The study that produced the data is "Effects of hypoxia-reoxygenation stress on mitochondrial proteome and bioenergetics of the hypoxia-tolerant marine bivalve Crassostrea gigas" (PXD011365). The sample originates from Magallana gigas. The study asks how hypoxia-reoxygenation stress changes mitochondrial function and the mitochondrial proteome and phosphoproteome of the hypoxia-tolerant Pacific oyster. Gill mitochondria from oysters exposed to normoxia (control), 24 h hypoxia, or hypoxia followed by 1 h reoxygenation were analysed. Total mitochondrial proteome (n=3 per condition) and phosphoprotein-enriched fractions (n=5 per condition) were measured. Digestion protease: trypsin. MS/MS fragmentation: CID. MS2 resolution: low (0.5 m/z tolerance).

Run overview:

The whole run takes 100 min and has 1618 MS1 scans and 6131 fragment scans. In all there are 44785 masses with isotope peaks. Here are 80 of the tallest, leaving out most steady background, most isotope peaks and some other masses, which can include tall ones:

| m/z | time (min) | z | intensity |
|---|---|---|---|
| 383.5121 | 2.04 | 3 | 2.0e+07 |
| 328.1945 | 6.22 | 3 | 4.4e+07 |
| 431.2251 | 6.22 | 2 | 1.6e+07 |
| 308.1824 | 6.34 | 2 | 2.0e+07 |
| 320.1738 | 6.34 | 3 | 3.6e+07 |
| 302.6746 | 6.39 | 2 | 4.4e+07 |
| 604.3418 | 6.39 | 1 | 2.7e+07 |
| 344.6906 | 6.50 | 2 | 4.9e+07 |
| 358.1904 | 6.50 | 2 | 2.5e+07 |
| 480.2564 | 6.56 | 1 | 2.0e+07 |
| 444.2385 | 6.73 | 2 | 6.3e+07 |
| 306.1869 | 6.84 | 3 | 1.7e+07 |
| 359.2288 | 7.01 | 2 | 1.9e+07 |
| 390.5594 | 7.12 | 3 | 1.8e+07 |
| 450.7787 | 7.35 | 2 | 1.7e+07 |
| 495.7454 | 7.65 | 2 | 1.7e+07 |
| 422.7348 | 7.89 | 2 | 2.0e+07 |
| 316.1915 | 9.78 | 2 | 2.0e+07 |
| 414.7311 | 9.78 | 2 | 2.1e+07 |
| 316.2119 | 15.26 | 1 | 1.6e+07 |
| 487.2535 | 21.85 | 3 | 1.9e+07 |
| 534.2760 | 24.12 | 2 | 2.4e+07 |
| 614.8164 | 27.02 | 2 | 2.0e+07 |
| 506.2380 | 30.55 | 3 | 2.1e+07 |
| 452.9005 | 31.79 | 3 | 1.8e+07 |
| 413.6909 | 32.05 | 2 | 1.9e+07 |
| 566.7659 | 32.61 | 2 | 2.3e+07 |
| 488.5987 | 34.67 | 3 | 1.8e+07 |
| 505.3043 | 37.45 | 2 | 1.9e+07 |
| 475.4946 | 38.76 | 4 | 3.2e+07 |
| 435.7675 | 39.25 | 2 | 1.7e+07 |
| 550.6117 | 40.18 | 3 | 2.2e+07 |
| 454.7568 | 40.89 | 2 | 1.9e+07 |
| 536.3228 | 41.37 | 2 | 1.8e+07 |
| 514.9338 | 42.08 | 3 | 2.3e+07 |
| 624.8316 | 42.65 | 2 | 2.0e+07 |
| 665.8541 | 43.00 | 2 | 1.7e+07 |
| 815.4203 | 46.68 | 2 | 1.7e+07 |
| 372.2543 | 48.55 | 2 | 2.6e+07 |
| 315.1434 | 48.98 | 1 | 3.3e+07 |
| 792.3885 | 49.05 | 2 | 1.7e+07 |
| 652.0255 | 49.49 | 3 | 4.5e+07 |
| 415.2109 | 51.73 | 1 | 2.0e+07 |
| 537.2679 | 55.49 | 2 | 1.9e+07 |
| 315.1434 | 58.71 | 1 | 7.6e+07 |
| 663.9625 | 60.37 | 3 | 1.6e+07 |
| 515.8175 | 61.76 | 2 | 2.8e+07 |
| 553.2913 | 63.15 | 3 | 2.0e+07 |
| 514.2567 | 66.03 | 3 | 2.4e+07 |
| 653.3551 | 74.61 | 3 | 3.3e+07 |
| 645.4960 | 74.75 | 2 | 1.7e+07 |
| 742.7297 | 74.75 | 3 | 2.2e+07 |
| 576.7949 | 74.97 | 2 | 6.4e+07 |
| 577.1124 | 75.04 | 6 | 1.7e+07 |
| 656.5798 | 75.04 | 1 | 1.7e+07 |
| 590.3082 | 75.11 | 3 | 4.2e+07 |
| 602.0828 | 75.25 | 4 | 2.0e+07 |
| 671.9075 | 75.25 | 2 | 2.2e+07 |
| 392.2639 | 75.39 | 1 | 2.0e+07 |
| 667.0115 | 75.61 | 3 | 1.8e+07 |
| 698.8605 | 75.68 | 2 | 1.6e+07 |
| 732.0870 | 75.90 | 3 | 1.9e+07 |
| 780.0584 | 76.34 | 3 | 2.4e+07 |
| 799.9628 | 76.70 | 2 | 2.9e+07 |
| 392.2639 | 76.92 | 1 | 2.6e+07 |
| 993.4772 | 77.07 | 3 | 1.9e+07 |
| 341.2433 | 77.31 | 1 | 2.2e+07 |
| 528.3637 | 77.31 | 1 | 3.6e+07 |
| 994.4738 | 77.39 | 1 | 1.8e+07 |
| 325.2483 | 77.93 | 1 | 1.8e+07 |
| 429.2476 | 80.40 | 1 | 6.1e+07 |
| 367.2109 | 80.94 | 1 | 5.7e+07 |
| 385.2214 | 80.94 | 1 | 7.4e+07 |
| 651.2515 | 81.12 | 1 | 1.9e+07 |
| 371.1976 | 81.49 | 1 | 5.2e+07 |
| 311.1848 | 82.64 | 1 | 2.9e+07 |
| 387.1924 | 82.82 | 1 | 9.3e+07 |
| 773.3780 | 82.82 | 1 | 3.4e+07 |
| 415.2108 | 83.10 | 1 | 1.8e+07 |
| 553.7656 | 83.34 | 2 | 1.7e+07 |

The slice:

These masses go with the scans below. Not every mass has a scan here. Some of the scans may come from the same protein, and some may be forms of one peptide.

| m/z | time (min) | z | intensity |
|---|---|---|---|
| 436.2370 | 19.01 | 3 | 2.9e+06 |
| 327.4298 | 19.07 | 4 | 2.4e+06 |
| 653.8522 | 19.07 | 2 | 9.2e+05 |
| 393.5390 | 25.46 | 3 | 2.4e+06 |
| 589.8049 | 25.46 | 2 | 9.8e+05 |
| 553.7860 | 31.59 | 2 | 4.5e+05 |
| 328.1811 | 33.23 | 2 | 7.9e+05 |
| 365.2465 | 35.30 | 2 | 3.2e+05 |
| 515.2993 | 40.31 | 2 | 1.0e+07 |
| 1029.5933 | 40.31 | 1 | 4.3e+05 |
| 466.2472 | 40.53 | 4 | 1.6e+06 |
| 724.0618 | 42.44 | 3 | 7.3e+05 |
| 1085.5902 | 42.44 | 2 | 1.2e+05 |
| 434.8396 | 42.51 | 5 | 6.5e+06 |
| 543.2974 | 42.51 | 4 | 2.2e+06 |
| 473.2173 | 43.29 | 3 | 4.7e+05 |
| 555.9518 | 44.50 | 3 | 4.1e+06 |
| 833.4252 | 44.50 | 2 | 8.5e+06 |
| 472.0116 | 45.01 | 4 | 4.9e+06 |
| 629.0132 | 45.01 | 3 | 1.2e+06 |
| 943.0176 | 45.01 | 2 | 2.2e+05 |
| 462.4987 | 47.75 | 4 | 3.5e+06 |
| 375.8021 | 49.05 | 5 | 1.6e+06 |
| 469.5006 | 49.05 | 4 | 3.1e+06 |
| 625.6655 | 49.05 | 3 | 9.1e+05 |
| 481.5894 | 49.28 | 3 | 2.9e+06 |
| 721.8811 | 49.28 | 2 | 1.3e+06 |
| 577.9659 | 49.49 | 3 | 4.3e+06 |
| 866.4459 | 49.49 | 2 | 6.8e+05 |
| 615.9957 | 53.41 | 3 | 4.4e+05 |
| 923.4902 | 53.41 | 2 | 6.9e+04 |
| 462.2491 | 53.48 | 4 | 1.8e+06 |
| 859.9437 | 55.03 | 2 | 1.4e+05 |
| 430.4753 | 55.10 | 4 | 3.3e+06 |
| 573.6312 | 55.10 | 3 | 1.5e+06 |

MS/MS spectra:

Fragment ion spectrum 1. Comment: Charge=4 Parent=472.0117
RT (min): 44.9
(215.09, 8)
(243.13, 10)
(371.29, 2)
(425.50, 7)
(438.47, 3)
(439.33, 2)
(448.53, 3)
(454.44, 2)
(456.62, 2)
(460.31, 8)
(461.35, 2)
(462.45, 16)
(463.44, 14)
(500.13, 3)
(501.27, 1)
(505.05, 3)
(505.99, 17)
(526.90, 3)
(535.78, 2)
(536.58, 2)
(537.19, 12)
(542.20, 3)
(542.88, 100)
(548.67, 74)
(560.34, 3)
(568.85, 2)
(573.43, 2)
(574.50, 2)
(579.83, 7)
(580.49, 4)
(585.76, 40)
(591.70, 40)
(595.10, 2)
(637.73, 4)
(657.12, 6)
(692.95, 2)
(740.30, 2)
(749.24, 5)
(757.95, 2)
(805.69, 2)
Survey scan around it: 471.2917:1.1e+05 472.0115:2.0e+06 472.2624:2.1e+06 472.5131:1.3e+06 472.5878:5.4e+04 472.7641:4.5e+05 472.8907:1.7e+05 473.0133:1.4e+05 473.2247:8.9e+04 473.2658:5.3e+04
Putative peptide: IEQLQHQLANHLALEK (prob. 0.99)
Source protein: MICOS complex subunit MIC60 (A0A8W8IMY3, Magallana gigas)
Peak annotations: 548.67: y14+++; 591.70: y15+++; 505.99: y13+++; 243.13: b2; 460.31: y4; 215.09: a2; 657.12: b11++; 505.05: y9++; 448.53: y8++; 461.35: y4 isotope

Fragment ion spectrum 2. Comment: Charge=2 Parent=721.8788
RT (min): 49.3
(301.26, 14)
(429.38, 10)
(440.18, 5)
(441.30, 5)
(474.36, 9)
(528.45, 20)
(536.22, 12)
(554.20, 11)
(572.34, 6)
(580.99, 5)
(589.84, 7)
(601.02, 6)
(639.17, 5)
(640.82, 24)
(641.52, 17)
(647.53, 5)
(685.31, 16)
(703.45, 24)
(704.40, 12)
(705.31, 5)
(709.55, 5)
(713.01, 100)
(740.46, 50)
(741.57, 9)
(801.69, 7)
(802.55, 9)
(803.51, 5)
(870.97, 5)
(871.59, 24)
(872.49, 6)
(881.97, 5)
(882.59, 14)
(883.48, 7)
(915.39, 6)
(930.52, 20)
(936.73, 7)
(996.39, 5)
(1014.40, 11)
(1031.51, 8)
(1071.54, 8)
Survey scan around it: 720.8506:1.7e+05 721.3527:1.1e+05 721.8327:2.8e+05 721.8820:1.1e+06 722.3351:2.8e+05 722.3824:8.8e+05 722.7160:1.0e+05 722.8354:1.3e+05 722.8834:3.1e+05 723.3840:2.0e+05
Putative peptide: ELESLMPDVKPGK (prob. 0.99)
Source protein: MICOS complex subunit MIC60 (A0A8W8IMY3, Magallana gigas)
Peak annotations: 713.01: precursor-H2O++; 740.46: y7; 871.59: y8; 703.45: b6; 528.45: y5; 685.31: b6-H2O; 301.26: y3; 536.22: y10++; 704.40: b6 isotope; 429.38: y4; 741.57: y7 isotope; 1071.54: y10; 872.49: y8 isotope; 572.34: b5; 915.39: b8; 601.02: y11++

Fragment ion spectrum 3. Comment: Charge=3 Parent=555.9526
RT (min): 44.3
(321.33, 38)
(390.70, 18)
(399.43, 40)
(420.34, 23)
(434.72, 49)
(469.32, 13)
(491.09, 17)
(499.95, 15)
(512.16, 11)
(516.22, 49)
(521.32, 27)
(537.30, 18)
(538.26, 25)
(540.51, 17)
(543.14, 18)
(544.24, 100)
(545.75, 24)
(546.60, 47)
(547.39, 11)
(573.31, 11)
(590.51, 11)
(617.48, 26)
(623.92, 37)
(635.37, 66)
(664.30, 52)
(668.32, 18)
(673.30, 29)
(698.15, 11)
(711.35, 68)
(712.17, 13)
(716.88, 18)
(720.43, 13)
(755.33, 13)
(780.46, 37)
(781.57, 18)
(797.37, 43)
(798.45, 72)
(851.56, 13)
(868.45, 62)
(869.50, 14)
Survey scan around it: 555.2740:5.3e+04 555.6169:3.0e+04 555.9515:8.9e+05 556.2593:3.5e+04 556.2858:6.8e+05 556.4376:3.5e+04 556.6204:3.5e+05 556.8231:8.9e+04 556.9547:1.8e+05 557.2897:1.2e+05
Putative peptide: ILNQAQEAYNTVSSK (prob. 0.99)
Source protein: MICOS complex subunit MIC60 (A0A8W8IMY3, Magallana gigas)
Peak annotations: 798.45: y7; 635.37: y6; 868.45: b8; 516.22: b9++; 434.72: b8++; 797.37: b7; 399.43: b7++; 321.33: y3; 623.92: b11++; 673.30: b12++; 521.32: y5; 420.34: y4; 716.88: b13++; 668.32: b6; 499.95: y9++; 469.32: b4; 720.43: y13++; 573.31: b10++; 590.51: y11-H2O++

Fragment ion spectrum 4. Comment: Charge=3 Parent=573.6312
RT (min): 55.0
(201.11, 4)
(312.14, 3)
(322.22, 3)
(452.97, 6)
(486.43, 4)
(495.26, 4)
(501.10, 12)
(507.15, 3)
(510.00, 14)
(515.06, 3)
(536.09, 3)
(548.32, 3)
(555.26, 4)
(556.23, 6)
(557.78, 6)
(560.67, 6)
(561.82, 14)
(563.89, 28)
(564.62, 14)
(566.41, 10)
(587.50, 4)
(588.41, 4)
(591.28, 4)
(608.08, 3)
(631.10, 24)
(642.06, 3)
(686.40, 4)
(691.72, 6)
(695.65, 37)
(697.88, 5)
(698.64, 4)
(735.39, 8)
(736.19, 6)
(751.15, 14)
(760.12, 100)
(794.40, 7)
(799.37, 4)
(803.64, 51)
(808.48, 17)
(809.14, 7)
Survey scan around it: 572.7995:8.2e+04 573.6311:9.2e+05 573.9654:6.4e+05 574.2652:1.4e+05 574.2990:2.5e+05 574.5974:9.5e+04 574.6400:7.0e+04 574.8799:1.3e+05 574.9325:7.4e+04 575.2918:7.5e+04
Putative peptide: LSEEELNSLIAHAHR (prob. 0.99)
Source protein: MICOS complex subunit MIC60 (A0A8W8IMY3, Magallana gigas)
Peak annotations: 760.12: y13++; 803.64: y14++; 695.65: y12++; 631.10: y11++; 510.00: y9++; 564.62: b10++; 751.15: y13-H2O++; 566.41: y10++; 452.97: y8++; 591.28: y5; 201.11: b2

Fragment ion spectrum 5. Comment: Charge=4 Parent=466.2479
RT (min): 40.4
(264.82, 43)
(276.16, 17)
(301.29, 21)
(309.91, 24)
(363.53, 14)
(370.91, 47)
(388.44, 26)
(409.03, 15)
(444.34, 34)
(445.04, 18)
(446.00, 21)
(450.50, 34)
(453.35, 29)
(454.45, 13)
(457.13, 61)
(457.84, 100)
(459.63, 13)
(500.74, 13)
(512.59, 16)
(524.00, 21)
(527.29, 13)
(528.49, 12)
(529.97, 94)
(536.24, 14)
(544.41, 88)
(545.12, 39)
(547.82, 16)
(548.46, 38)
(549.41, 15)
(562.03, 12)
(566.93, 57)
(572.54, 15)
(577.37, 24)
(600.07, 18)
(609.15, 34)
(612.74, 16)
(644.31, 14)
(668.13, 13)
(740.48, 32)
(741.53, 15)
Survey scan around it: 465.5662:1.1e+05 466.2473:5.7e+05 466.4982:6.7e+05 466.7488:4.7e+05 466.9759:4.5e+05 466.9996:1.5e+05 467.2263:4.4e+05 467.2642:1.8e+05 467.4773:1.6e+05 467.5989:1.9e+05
Putative peptide: FQKELESLM[Oxidation]PDVKPGK (prob. 0.99)
Source protein: MICOS complex subunit MIC60 (A0A8W8IMY3, Magallana gigas)
Peak annotations: 529.97: y14+++; 544.41: y10++; 370.91: y7++; 264.82: y5++; 444.34: y8++; 609.15: y11++; 740.48: y7; 388.44: b6++; 301.29: y3; 276.16: b2; 741.53: y7 isotope; 363.53: y10+++; 500.74: y9++; 668.13: b11++; 562.03: b9++

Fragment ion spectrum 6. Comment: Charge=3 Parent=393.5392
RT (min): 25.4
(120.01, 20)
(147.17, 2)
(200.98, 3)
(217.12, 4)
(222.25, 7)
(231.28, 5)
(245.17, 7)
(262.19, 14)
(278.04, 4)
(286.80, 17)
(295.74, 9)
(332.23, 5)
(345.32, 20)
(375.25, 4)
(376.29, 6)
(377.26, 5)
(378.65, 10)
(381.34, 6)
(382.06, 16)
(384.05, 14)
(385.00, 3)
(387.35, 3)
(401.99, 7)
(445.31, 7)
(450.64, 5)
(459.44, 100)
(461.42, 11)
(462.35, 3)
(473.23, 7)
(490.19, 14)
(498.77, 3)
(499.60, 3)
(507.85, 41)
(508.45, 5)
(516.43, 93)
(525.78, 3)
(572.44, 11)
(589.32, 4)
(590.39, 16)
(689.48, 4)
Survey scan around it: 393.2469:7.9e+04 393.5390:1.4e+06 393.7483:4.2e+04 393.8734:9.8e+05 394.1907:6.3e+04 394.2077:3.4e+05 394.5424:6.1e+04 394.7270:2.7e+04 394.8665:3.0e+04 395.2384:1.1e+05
Putative peptide: FNDLVEEGKK (prob. 0.99)
Source protein: MICOS complex subunit MIC60 (A0A8W8IMY3, Magallana gigas)
Peak annotations: 459.44: y8++; 516.43: y9++; 120.01: imm(F); 345.32: y6++; 590.39: y5; 262.19: b2; 490.19: b4; 461.42: y4; 572.44: y5-H2O or b5-NH3; 401.99: y7++; 245.17: b2-NH3; 473.23: b4-NH3; 332.23: y3; 689.48: y6; 589.32: b5; 462.35: y4 isotope; 147.17: y1

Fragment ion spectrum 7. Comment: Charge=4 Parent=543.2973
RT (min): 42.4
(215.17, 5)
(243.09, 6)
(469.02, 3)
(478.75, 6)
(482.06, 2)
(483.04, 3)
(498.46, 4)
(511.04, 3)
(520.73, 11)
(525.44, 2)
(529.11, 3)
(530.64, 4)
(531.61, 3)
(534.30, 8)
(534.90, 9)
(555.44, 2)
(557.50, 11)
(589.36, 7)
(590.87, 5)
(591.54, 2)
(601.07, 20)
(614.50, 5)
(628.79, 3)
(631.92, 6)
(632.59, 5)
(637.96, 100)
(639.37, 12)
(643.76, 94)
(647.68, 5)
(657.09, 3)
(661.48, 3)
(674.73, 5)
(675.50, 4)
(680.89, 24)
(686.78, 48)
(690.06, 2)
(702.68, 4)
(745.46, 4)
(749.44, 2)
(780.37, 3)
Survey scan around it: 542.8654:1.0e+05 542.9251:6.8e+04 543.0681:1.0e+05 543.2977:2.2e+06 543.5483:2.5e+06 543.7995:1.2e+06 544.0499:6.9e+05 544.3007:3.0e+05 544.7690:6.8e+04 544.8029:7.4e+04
Compared with scan 1, this peptide measures about 285.14 Da heavier. Recurring here: that scan's b2. Moved by the same mass, divided by the ion's charge: scan 1's y4 to 745.46 (y6 here), y8++ to 590.87 (y10++ here), y13+++ to 601.07 (y15+++ here), y14+++ to 643.76 (y16+++ here), y15+++ to 686.78 (y17+++ here).
Putative peptide: IEQLQHQLANHLALEKER (prob. 0.99)
Source protein: MICOS complex subunit MIC60 (A0A8W8IMY3, Magallana gigas)
Peak annotations: 643.76: y16+++; 686.78: y17+++; 601.07: y15+++; 520.73: y13+++; 243.09: b2; 215.17: a2; 590.87: y10++; 745.46: y6; 749.44: b6

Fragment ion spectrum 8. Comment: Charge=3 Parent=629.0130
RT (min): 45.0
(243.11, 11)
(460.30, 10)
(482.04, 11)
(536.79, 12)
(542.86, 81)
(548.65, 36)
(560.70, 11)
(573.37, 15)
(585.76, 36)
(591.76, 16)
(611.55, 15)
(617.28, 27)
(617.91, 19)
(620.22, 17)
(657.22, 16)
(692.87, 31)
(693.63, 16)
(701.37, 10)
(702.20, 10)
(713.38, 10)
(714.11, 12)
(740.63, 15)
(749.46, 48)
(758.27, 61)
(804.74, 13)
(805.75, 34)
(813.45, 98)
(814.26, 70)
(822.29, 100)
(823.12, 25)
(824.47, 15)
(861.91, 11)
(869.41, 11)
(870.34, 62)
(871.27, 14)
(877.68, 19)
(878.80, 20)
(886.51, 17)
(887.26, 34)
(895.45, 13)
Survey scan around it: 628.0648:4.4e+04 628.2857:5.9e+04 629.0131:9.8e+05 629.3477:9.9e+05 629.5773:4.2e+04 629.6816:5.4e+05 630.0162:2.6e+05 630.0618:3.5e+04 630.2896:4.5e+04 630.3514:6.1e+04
Same neutral mass as scan 1, in a different charge state and at about the same time. The peaks in common include scan 1's b2, b11++, y4, y14+++ and y15+++.
Putative peptide: IEQLQHQLANHLALEK (prob. 0.99)
Source protein: MICOS complex subunit MIC60 (A0A8W8IMY3, Magallana gigas)
Peak annotations: 822.29: y14++; 870.34: b15++; 758.27: y13++; 749.46: b6; 548.65: y14+++; 805.75: b14++; 886.51: y15++; 657.22: b11++; 591.76: y15+++; 573.37: y5; 824.47: y7; 895.45: y8; 243.11: b2; 701.37: y12++; 713.38: b12++; 460.30: y4

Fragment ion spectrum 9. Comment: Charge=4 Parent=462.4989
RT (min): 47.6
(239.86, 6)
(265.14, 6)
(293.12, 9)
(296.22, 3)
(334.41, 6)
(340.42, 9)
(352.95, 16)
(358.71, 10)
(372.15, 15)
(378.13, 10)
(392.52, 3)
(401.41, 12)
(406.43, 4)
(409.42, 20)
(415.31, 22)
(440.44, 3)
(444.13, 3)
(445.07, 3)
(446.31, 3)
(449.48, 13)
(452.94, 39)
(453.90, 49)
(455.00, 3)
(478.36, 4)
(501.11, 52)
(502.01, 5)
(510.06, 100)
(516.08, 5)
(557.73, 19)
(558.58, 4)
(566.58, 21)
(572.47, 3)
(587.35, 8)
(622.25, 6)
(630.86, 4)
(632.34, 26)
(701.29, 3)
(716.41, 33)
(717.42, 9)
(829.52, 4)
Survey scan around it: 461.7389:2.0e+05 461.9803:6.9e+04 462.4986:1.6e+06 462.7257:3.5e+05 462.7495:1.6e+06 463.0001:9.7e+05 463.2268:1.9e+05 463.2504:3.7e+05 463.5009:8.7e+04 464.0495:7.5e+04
Compared with scan 4, this peptide measures about 128.09 Da heavier. The peaks in common include scan 4's y8++, y9++, y10++ and y11++.
Putative peptide: KLSEEELNSLIAHAHR (prob. 0.99)
Source protein: MICOS complex subunit MIC60 (A0A8W8IMY3, Magallana gigas)
Peak annotations: 510.06: y9++; 452.94: y8++; 716.41: b6; 566.58: y10++; 409.42: y7++; 352.95: y6++; 378.13: y10+++; 358.71: b6++; 717.42: b6 isotope; 340.42: y9+++; 587.35: b5; 829.52: b7; 630.86: y11++; 572.47: b10++

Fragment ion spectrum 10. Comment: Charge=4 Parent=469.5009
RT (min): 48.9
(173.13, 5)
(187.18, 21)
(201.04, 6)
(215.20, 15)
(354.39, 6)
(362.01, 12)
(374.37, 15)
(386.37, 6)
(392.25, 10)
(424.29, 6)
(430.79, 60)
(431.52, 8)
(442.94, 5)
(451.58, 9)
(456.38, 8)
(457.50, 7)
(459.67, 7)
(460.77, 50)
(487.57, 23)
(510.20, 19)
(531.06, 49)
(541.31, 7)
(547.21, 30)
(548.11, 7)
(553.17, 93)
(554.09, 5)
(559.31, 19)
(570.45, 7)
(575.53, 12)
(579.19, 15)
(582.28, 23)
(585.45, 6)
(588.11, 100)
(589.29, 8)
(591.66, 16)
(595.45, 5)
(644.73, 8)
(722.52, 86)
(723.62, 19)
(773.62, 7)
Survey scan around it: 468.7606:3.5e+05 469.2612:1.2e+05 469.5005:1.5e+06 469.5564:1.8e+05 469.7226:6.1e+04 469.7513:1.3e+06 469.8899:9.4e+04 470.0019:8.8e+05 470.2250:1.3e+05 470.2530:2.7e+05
Compared with scan 4, this peptide measures about 156.10 Da heavier. Recurring here: that scan's b2. Moved by the same mass, divided by the ion's charge: that scan's y8++ to 531.06 (y9++ here), y10++ to 644.73 (y11++ here).
Putative peptide: LSEEELNSLIAHAHRR (prob. 0.99)
Source protein: MICOS complex subunit MIC60 (A0A8W8IMY3, Magallana gigas)
Peak annotations: 430.79: y7++; 531.06: y9++; 487.57: y8++; 559.31: y14+++; 374.37: y6++; 392.25: y10+++; 451.58: b8++; 644.73: y11++; 354.39: y9+++; 201.04: b2; 173.13: a2; 442.94: b8-H2O++

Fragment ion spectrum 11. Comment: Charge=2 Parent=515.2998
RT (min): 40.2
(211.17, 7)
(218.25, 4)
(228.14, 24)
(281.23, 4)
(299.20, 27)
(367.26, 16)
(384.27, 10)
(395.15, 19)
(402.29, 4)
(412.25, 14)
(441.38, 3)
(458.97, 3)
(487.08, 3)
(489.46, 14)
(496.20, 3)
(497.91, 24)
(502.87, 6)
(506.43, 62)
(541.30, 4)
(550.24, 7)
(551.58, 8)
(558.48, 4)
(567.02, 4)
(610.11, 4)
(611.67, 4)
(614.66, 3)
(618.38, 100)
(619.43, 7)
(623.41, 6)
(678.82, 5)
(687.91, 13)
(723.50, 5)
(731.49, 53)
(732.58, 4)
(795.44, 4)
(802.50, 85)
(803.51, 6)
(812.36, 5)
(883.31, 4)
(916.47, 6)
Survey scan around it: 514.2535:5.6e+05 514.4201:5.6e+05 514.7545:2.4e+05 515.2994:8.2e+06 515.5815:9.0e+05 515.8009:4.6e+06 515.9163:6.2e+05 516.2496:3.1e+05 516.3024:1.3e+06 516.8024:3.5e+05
Putative peptide: LNAIESAIAK (prob. 0.99)
Source protein: MICOS complex subunit MIC60 (A0A8W8IMY3, Magallana gigas)
Peak annotations: 618.38: y6; 802.50: y8; 506.43: precursor-H2O++; 731.49: y7; 299.20: b3; 228.14: b2; 395.15: b4-NH3; 489.46: y5; 412.25: b4; 384.27: a4 or y4-H2O; 619.43: y6 isotope; 211.17: b2-NH3; 916.47: y9; 803.51: y8 isotope; 812.36: b8; 402.29: y4; 281.23: b3-H2O; 541.30: b5; 732.58: y7 isotope; 795.44: b8-NH3; 218.25: y2; 458.97: y9++

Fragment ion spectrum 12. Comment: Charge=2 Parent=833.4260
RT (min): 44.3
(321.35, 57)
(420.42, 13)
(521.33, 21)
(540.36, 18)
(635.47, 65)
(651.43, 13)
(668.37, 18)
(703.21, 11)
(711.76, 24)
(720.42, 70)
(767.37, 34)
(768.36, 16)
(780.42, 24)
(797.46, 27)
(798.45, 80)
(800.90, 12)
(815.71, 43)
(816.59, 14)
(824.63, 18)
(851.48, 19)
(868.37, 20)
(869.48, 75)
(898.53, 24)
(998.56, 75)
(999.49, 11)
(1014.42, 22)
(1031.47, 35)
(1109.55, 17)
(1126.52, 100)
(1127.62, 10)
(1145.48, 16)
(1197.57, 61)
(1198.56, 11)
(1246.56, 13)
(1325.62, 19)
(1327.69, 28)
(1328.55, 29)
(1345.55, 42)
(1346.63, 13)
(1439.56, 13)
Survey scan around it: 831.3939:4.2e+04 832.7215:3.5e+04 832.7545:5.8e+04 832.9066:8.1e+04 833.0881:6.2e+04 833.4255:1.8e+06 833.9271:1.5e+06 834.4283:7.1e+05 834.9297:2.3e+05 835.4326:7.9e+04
Same neutral mass as scan 3, in a different charge state and at about the same time. The peaks in common include that scan's b7, b8, y3, y4, y5, y6, y7 and y13++.
Putative peptide: ILNQAQEAYNTVSSK (prob. 0.99)
Source protein: MICOS complex subunit MIC60 (A0A8W8IMY3, Magallana gigas)
Peak annotations: 1126.52: y10; 798.45: y7; 869.48: y8; 998.56: y9; 720.42: y13++; 635.47: y6; 1197.57: y11; 321.35: y3; 1345.55: b12; 1031.47: b9; 1327.69: b12-H2O; 797.46: b7; 780.42: b7-NH3 or y7-H2O; 1014.42: b9-NH3; 521.33: y5; 868.37: b8; 1325.62: y12; 851.48: b8-NH3 or y8-H2O; 668.37: b6; 824.63: precursor-H2O++; 540.36: b5; 1109.55: y10-NH3; 1145.48: b10; 1346.63: b12 isotope; 1246.56: b11; 1439.56: y13; 651.43: b6-NH3; 420.42: y4; 999.49: y9 isotope; 1198.56: y11 isotope; 1127.62: y10 isotope

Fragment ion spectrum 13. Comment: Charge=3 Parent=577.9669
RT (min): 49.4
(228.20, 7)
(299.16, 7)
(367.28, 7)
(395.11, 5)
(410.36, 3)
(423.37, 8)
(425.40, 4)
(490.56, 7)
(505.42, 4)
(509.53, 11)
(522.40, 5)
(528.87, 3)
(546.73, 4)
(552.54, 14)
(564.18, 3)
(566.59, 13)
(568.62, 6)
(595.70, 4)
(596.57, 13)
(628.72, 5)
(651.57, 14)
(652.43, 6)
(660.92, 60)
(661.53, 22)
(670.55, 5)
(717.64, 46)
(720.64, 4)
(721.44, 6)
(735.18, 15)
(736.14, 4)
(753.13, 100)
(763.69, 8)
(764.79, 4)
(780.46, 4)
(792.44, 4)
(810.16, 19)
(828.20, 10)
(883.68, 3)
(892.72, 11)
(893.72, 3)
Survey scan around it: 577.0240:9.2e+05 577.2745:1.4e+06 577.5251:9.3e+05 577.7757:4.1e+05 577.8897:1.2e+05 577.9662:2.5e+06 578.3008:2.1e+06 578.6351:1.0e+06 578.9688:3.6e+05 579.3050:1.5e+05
Against scan 11, this peptide measures about 702.29 Da heavier. The peaks in common include that scan's b2 and b3. Moved by the same mass, divided by the ion's charge: scan 11's y9++ to 810.16 (y15++ here).
Putative peptide: LNAIESAIAKSESENR (prob. 0.99)
Source protein: MICOS complex subunit MIC60 (A0A8W8IMY3, Magallana gigas)
Peak annotations: 753.13: y14++; 660.92: y12++; 717.64: y13++; 810.16: y15++; 596.57: y11++; 228.20: b2; 299.16: b3; 721.44: y6; 505.42: y4; 425.40: y7++; 883.68: b9

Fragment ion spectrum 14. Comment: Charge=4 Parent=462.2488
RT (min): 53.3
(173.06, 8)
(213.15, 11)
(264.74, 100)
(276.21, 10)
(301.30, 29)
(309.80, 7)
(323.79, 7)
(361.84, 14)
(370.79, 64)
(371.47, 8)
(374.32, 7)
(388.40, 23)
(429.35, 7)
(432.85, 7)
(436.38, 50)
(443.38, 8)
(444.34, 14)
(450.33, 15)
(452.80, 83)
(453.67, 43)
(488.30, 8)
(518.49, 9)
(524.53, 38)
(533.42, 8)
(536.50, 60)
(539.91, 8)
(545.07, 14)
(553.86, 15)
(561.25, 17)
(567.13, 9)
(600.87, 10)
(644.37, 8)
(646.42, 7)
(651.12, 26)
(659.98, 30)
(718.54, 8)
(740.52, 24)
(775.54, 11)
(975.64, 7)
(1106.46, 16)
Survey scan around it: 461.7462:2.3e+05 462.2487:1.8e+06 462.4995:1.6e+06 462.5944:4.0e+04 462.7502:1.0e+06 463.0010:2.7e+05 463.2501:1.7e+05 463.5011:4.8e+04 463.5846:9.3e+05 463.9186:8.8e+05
Relative to scan 5, this peptide measures about 16.00 Da lighter. The peaks in common include that scan's b2, b6++, y3, y5++, y7 and y7++. Shifted by that mass, divided by the ion's charge: that scan's b9++ to 553.86, b11++ to 659.98, y8++ to 436.38, y10++ to 536.50, y11++ to 600.87.
Putative peptide: FQKELESLMPDVKPGK (prob. 0.99)
Source protein: MICOS complex subunit MIC60 (A0A8W8IMY3, Magallana gigas)
Peak annotations: 264.74: y5++; 370.79: y7++; 536.50: y10++; 436.38: y8++; 524.53: y14+++; 659.98: b11++; 301.30: y3; 651.12: b11-H2O++; 740.52: y7; 388.40: b6++; 553.86: b9++; 545.07: b9-H2O++; 775.54: b6; 276.21: b2; 600.87: y11++; 567.13: y15+++; 488.30: b8++; 533.42: b4; 646.42: b5; 429.35: y4; 323.79: b5++; 975.64: b8

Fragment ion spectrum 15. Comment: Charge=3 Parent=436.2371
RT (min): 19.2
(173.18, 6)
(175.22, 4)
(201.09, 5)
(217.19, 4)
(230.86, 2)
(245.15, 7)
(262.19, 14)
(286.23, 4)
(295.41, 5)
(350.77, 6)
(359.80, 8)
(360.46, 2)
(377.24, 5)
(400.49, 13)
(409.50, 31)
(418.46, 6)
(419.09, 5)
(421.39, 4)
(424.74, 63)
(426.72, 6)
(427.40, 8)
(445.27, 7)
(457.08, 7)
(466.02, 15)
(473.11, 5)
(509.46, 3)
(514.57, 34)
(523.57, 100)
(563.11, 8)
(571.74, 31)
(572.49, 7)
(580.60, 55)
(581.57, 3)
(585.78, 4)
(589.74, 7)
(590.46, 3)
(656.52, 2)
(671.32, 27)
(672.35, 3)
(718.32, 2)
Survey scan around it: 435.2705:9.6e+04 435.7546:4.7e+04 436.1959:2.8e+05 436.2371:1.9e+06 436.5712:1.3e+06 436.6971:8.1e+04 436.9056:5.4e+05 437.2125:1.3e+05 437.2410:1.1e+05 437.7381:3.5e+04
Relative to scan 6, the neutral mass is about 128.09 Da heavier. Shared peaks include that scan's b2. Moved by the same mass, divided by the ion's charge: scan 6's y6++ to 409.50 (y7++ here), y7++ to 466.02 (y8++ here), y8++ to 523.57 (y9++ here), y9++ to 580.60 (y10++ here).
Putative peptide: FNDLVEEGKKK (prob. 0.99)
Source protein: MICOS complex subunit MIC60 (A0A8W8IMY3, Magallana gigas)
Peak annotations: 523.57: y9++; 580.60: y10++; 514.57: y9-H2O++; 409.50: y7++; 466.02: y8++; 262.19: b2; 400.49: y7-H2O++

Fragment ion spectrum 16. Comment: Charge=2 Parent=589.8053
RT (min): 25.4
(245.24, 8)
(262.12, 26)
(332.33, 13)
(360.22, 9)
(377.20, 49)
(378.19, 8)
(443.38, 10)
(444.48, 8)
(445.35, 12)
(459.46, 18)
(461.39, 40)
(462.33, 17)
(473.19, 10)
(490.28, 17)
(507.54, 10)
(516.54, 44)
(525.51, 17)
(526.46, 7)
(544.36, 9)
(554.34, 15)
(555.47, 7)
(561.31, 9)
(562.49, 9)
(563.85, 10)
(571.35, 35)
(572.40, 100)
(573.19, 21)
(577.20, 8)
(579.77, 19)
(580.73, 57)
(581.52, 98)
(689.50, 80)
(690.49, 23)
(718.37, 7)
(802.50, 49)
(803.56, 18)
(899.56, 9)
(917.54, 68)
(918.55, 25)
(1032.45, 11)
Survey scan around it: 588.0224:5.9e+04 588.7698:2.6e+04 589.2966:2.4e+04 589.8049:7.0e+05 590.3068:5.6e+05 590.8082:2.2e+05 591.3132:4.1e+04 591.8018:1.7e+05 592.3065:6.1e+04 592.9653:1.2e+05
The same neutral mass as scan 6, at another charge and at about the same time. The peaks in common include that scan's b2, b4, y3, y4, y6, y8++ and y9++.
Putative peptide: FNDLVEEGKK (prob. 0.99)
Source protein: MICOS complex subunit MIC60 (A0A8W8IMY3, Magallana gigas)
Peak annotations: 689.50: y6; 917.54: y8; 580.73: precursor-H2O++; 377.20: b3; 802.50: y7; 516.54: y9++; 461.39: y4; 571.35: b5-H2O; 262.12: b2; 918.55: y8 isotope; 690.49: y6 isotope; 459.46: y8++; 803.56: y7 isotope; 490.28: b4; 332.33: y3; 1032.45: b9; 443.38: y4-H2O; 473.19: b4-NH3; 561.31: a5; 360.22: b3-NH3; 899.56: y8-H2O; 378.19: b3 isotope; 245.24: b2-NH3; 718.37: b6

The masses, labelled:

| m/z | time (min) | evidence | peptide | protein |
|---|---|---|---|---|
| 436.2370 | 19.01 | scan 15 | FNDLVEEGKKK | MICOS complex subunit MIC60 (A0A8W8IMY3) |
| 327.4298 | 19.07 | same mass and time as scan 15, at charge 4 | FNDLVEEGKKK | MICOS complex subunit MIC60 (A0A8W8IMY3) |
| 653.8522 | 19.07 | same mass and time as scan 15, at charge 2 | FNDLVEEGKKK | MICOS complex subunit MIC60 (A0A8W8IMY3) |
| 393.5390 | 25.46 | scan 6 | FNDLVEEGKK | MICOS complex subunit MIC60 (A0A8W8IMY3) |
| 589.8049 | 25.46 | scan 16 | FNDLVEEGKK | MICOS complex subunit MIC60 (A0A8W8IMY3) |
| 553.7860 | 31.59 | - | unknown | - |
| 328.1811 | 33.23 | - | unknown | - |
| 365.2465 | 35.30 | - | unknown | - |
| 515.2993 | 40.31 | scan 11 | LNAIESAIAK | MICOS complex subunit MIC60 (A0A8W8IMY3) |
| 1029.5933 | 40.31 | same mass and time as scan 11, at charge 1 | LNAIESAIAK | MICOS complex subunit MIC60 (A0A8W8IMY3) |
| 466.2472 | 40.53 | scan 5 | FQKELESLM[Oxidation]PDVKPGK | MICOS complex subunit MIC60 (A0A8W8IMY3) |
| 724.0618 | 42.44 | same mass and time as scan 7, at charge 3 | IEQLQHQLANHLALEKER | MICOS complex subunit MIC60 (A0A8W8IMY3) |
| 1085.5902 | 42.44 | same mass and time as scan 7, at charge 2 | IEQLQHQLANHLALEKER | MICOS complex subunit MIC60 (A0A8W8IMY3) |
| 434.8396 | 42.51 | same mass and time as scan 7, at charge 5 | IEQLQHQLANHLALEKER | MICOS complex subunit MIC60 (A0A8W8IMY3) |
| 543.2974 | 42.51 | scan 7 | IEQLQHQLANHLALEKER | MICOS complex subunit MIC60 (A0A8W8IMY3) |
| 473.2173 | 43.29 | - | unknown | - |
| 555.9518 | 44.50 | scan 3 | ILNQAQEAYNTVSSK | MICOS complex subunit MIC60 (A0A8W8IMY3) |
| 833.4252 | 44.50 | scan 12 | ILNQAQEAYNTVSSK | MICOS complex subunit MIC60 (A0A8W8IMY3) |
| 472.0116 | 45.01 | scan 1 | IEQLQHQLANHLALEK | MICOS complex subunit MIC60 (A0A8W8IMY3) |
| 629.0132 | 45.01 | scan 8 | IEQLQHQLANHLALEK | MICOS complex subunit MIC60 (A0A8W8IMY3) |
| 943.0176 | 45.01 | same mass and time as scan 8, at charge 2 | IEQLQHQLANHLALEK | MICOS complex subunit MIC60 (A0A8W8IMY3) |
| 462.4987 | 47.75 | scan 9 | KLSEEELNSLIAHAHR | MICOS complex subunit MIC60 (A0A8W8IMY3) |
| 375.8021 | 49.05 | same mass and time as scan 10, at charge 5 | LSEEELNSLIAHAHRR | MICOS complex subunit MIC60 (A0A8W8IMY3) |
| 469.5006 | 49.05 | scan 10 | LSEEELNSLIAHAHRR | MICOS complex subunit MIC60 (A0A8W8IMY3) |
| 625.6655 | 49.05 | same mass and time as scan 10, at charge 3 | LSEEELNSLIAHAHRR | MICOS complex subunit MIC60 (A0A8W8IMY3) |
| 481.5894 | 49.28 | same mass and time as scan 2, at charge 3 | ELESLMPDVKPGK | MICOS complex subunit MIC60 (A0A8W8IMY3) |
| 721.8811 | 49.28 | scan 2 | ELESLMPDVKPGK | MICOS complex subunit MIC60 (A0A8W8IMY3) |
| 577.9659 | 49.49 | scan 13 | LNAIESAIAKSESENR | MICOS complex subunit MIC60 (A0A8W8IMY3) |
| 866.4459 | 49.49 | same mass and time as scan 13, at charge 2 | LNAIESAIAKSESENR | MICOS complex subunit MIC60 (A0A8W8IMY3) |
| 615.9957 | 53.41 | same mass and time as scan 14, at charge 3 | FQKELESLMPDVKPGK | MICOS complex subunit MIC60 (A0A8W8IMY3) |
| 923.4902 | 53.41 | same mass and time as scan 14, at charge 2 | FQKELESLMPDVKPGK | MICOS complex subunit MIC60 (A0A8W8IMY3) |
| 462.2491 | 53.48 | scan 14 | FQKELESLMPDVKPGK | MICOS complex subunit MIC60 (A0A8W8IMY3) |
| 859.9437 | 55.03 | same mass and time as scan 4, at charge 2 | LSEEELNSLIAHAHR | MICOS complex subunit MIC60 (A0A8W8IMY3) |
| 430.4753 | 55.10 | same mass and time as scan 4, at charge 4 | LSEEELNSLIAHAHR | MICOS complex subunit MIC60 (A0A8W8IMY3) |
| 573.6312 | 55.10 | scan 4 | LSEEELNSLIAHAHR | MICOS complex subunit MIC60 (A0A8W8IMY3) |

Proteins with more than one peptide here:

- Scans 1, 2, 3, 4, 5, 6, 7, 8, 9, 10, 11, 12, 13, 14, 15 and 16: 12 peptides of MICOS complex subunit MIC60 (A0A8W8IMY3, Magallana gigas). These scans cover residues 272-302, 307-333 and 336-370 of its 691 residues.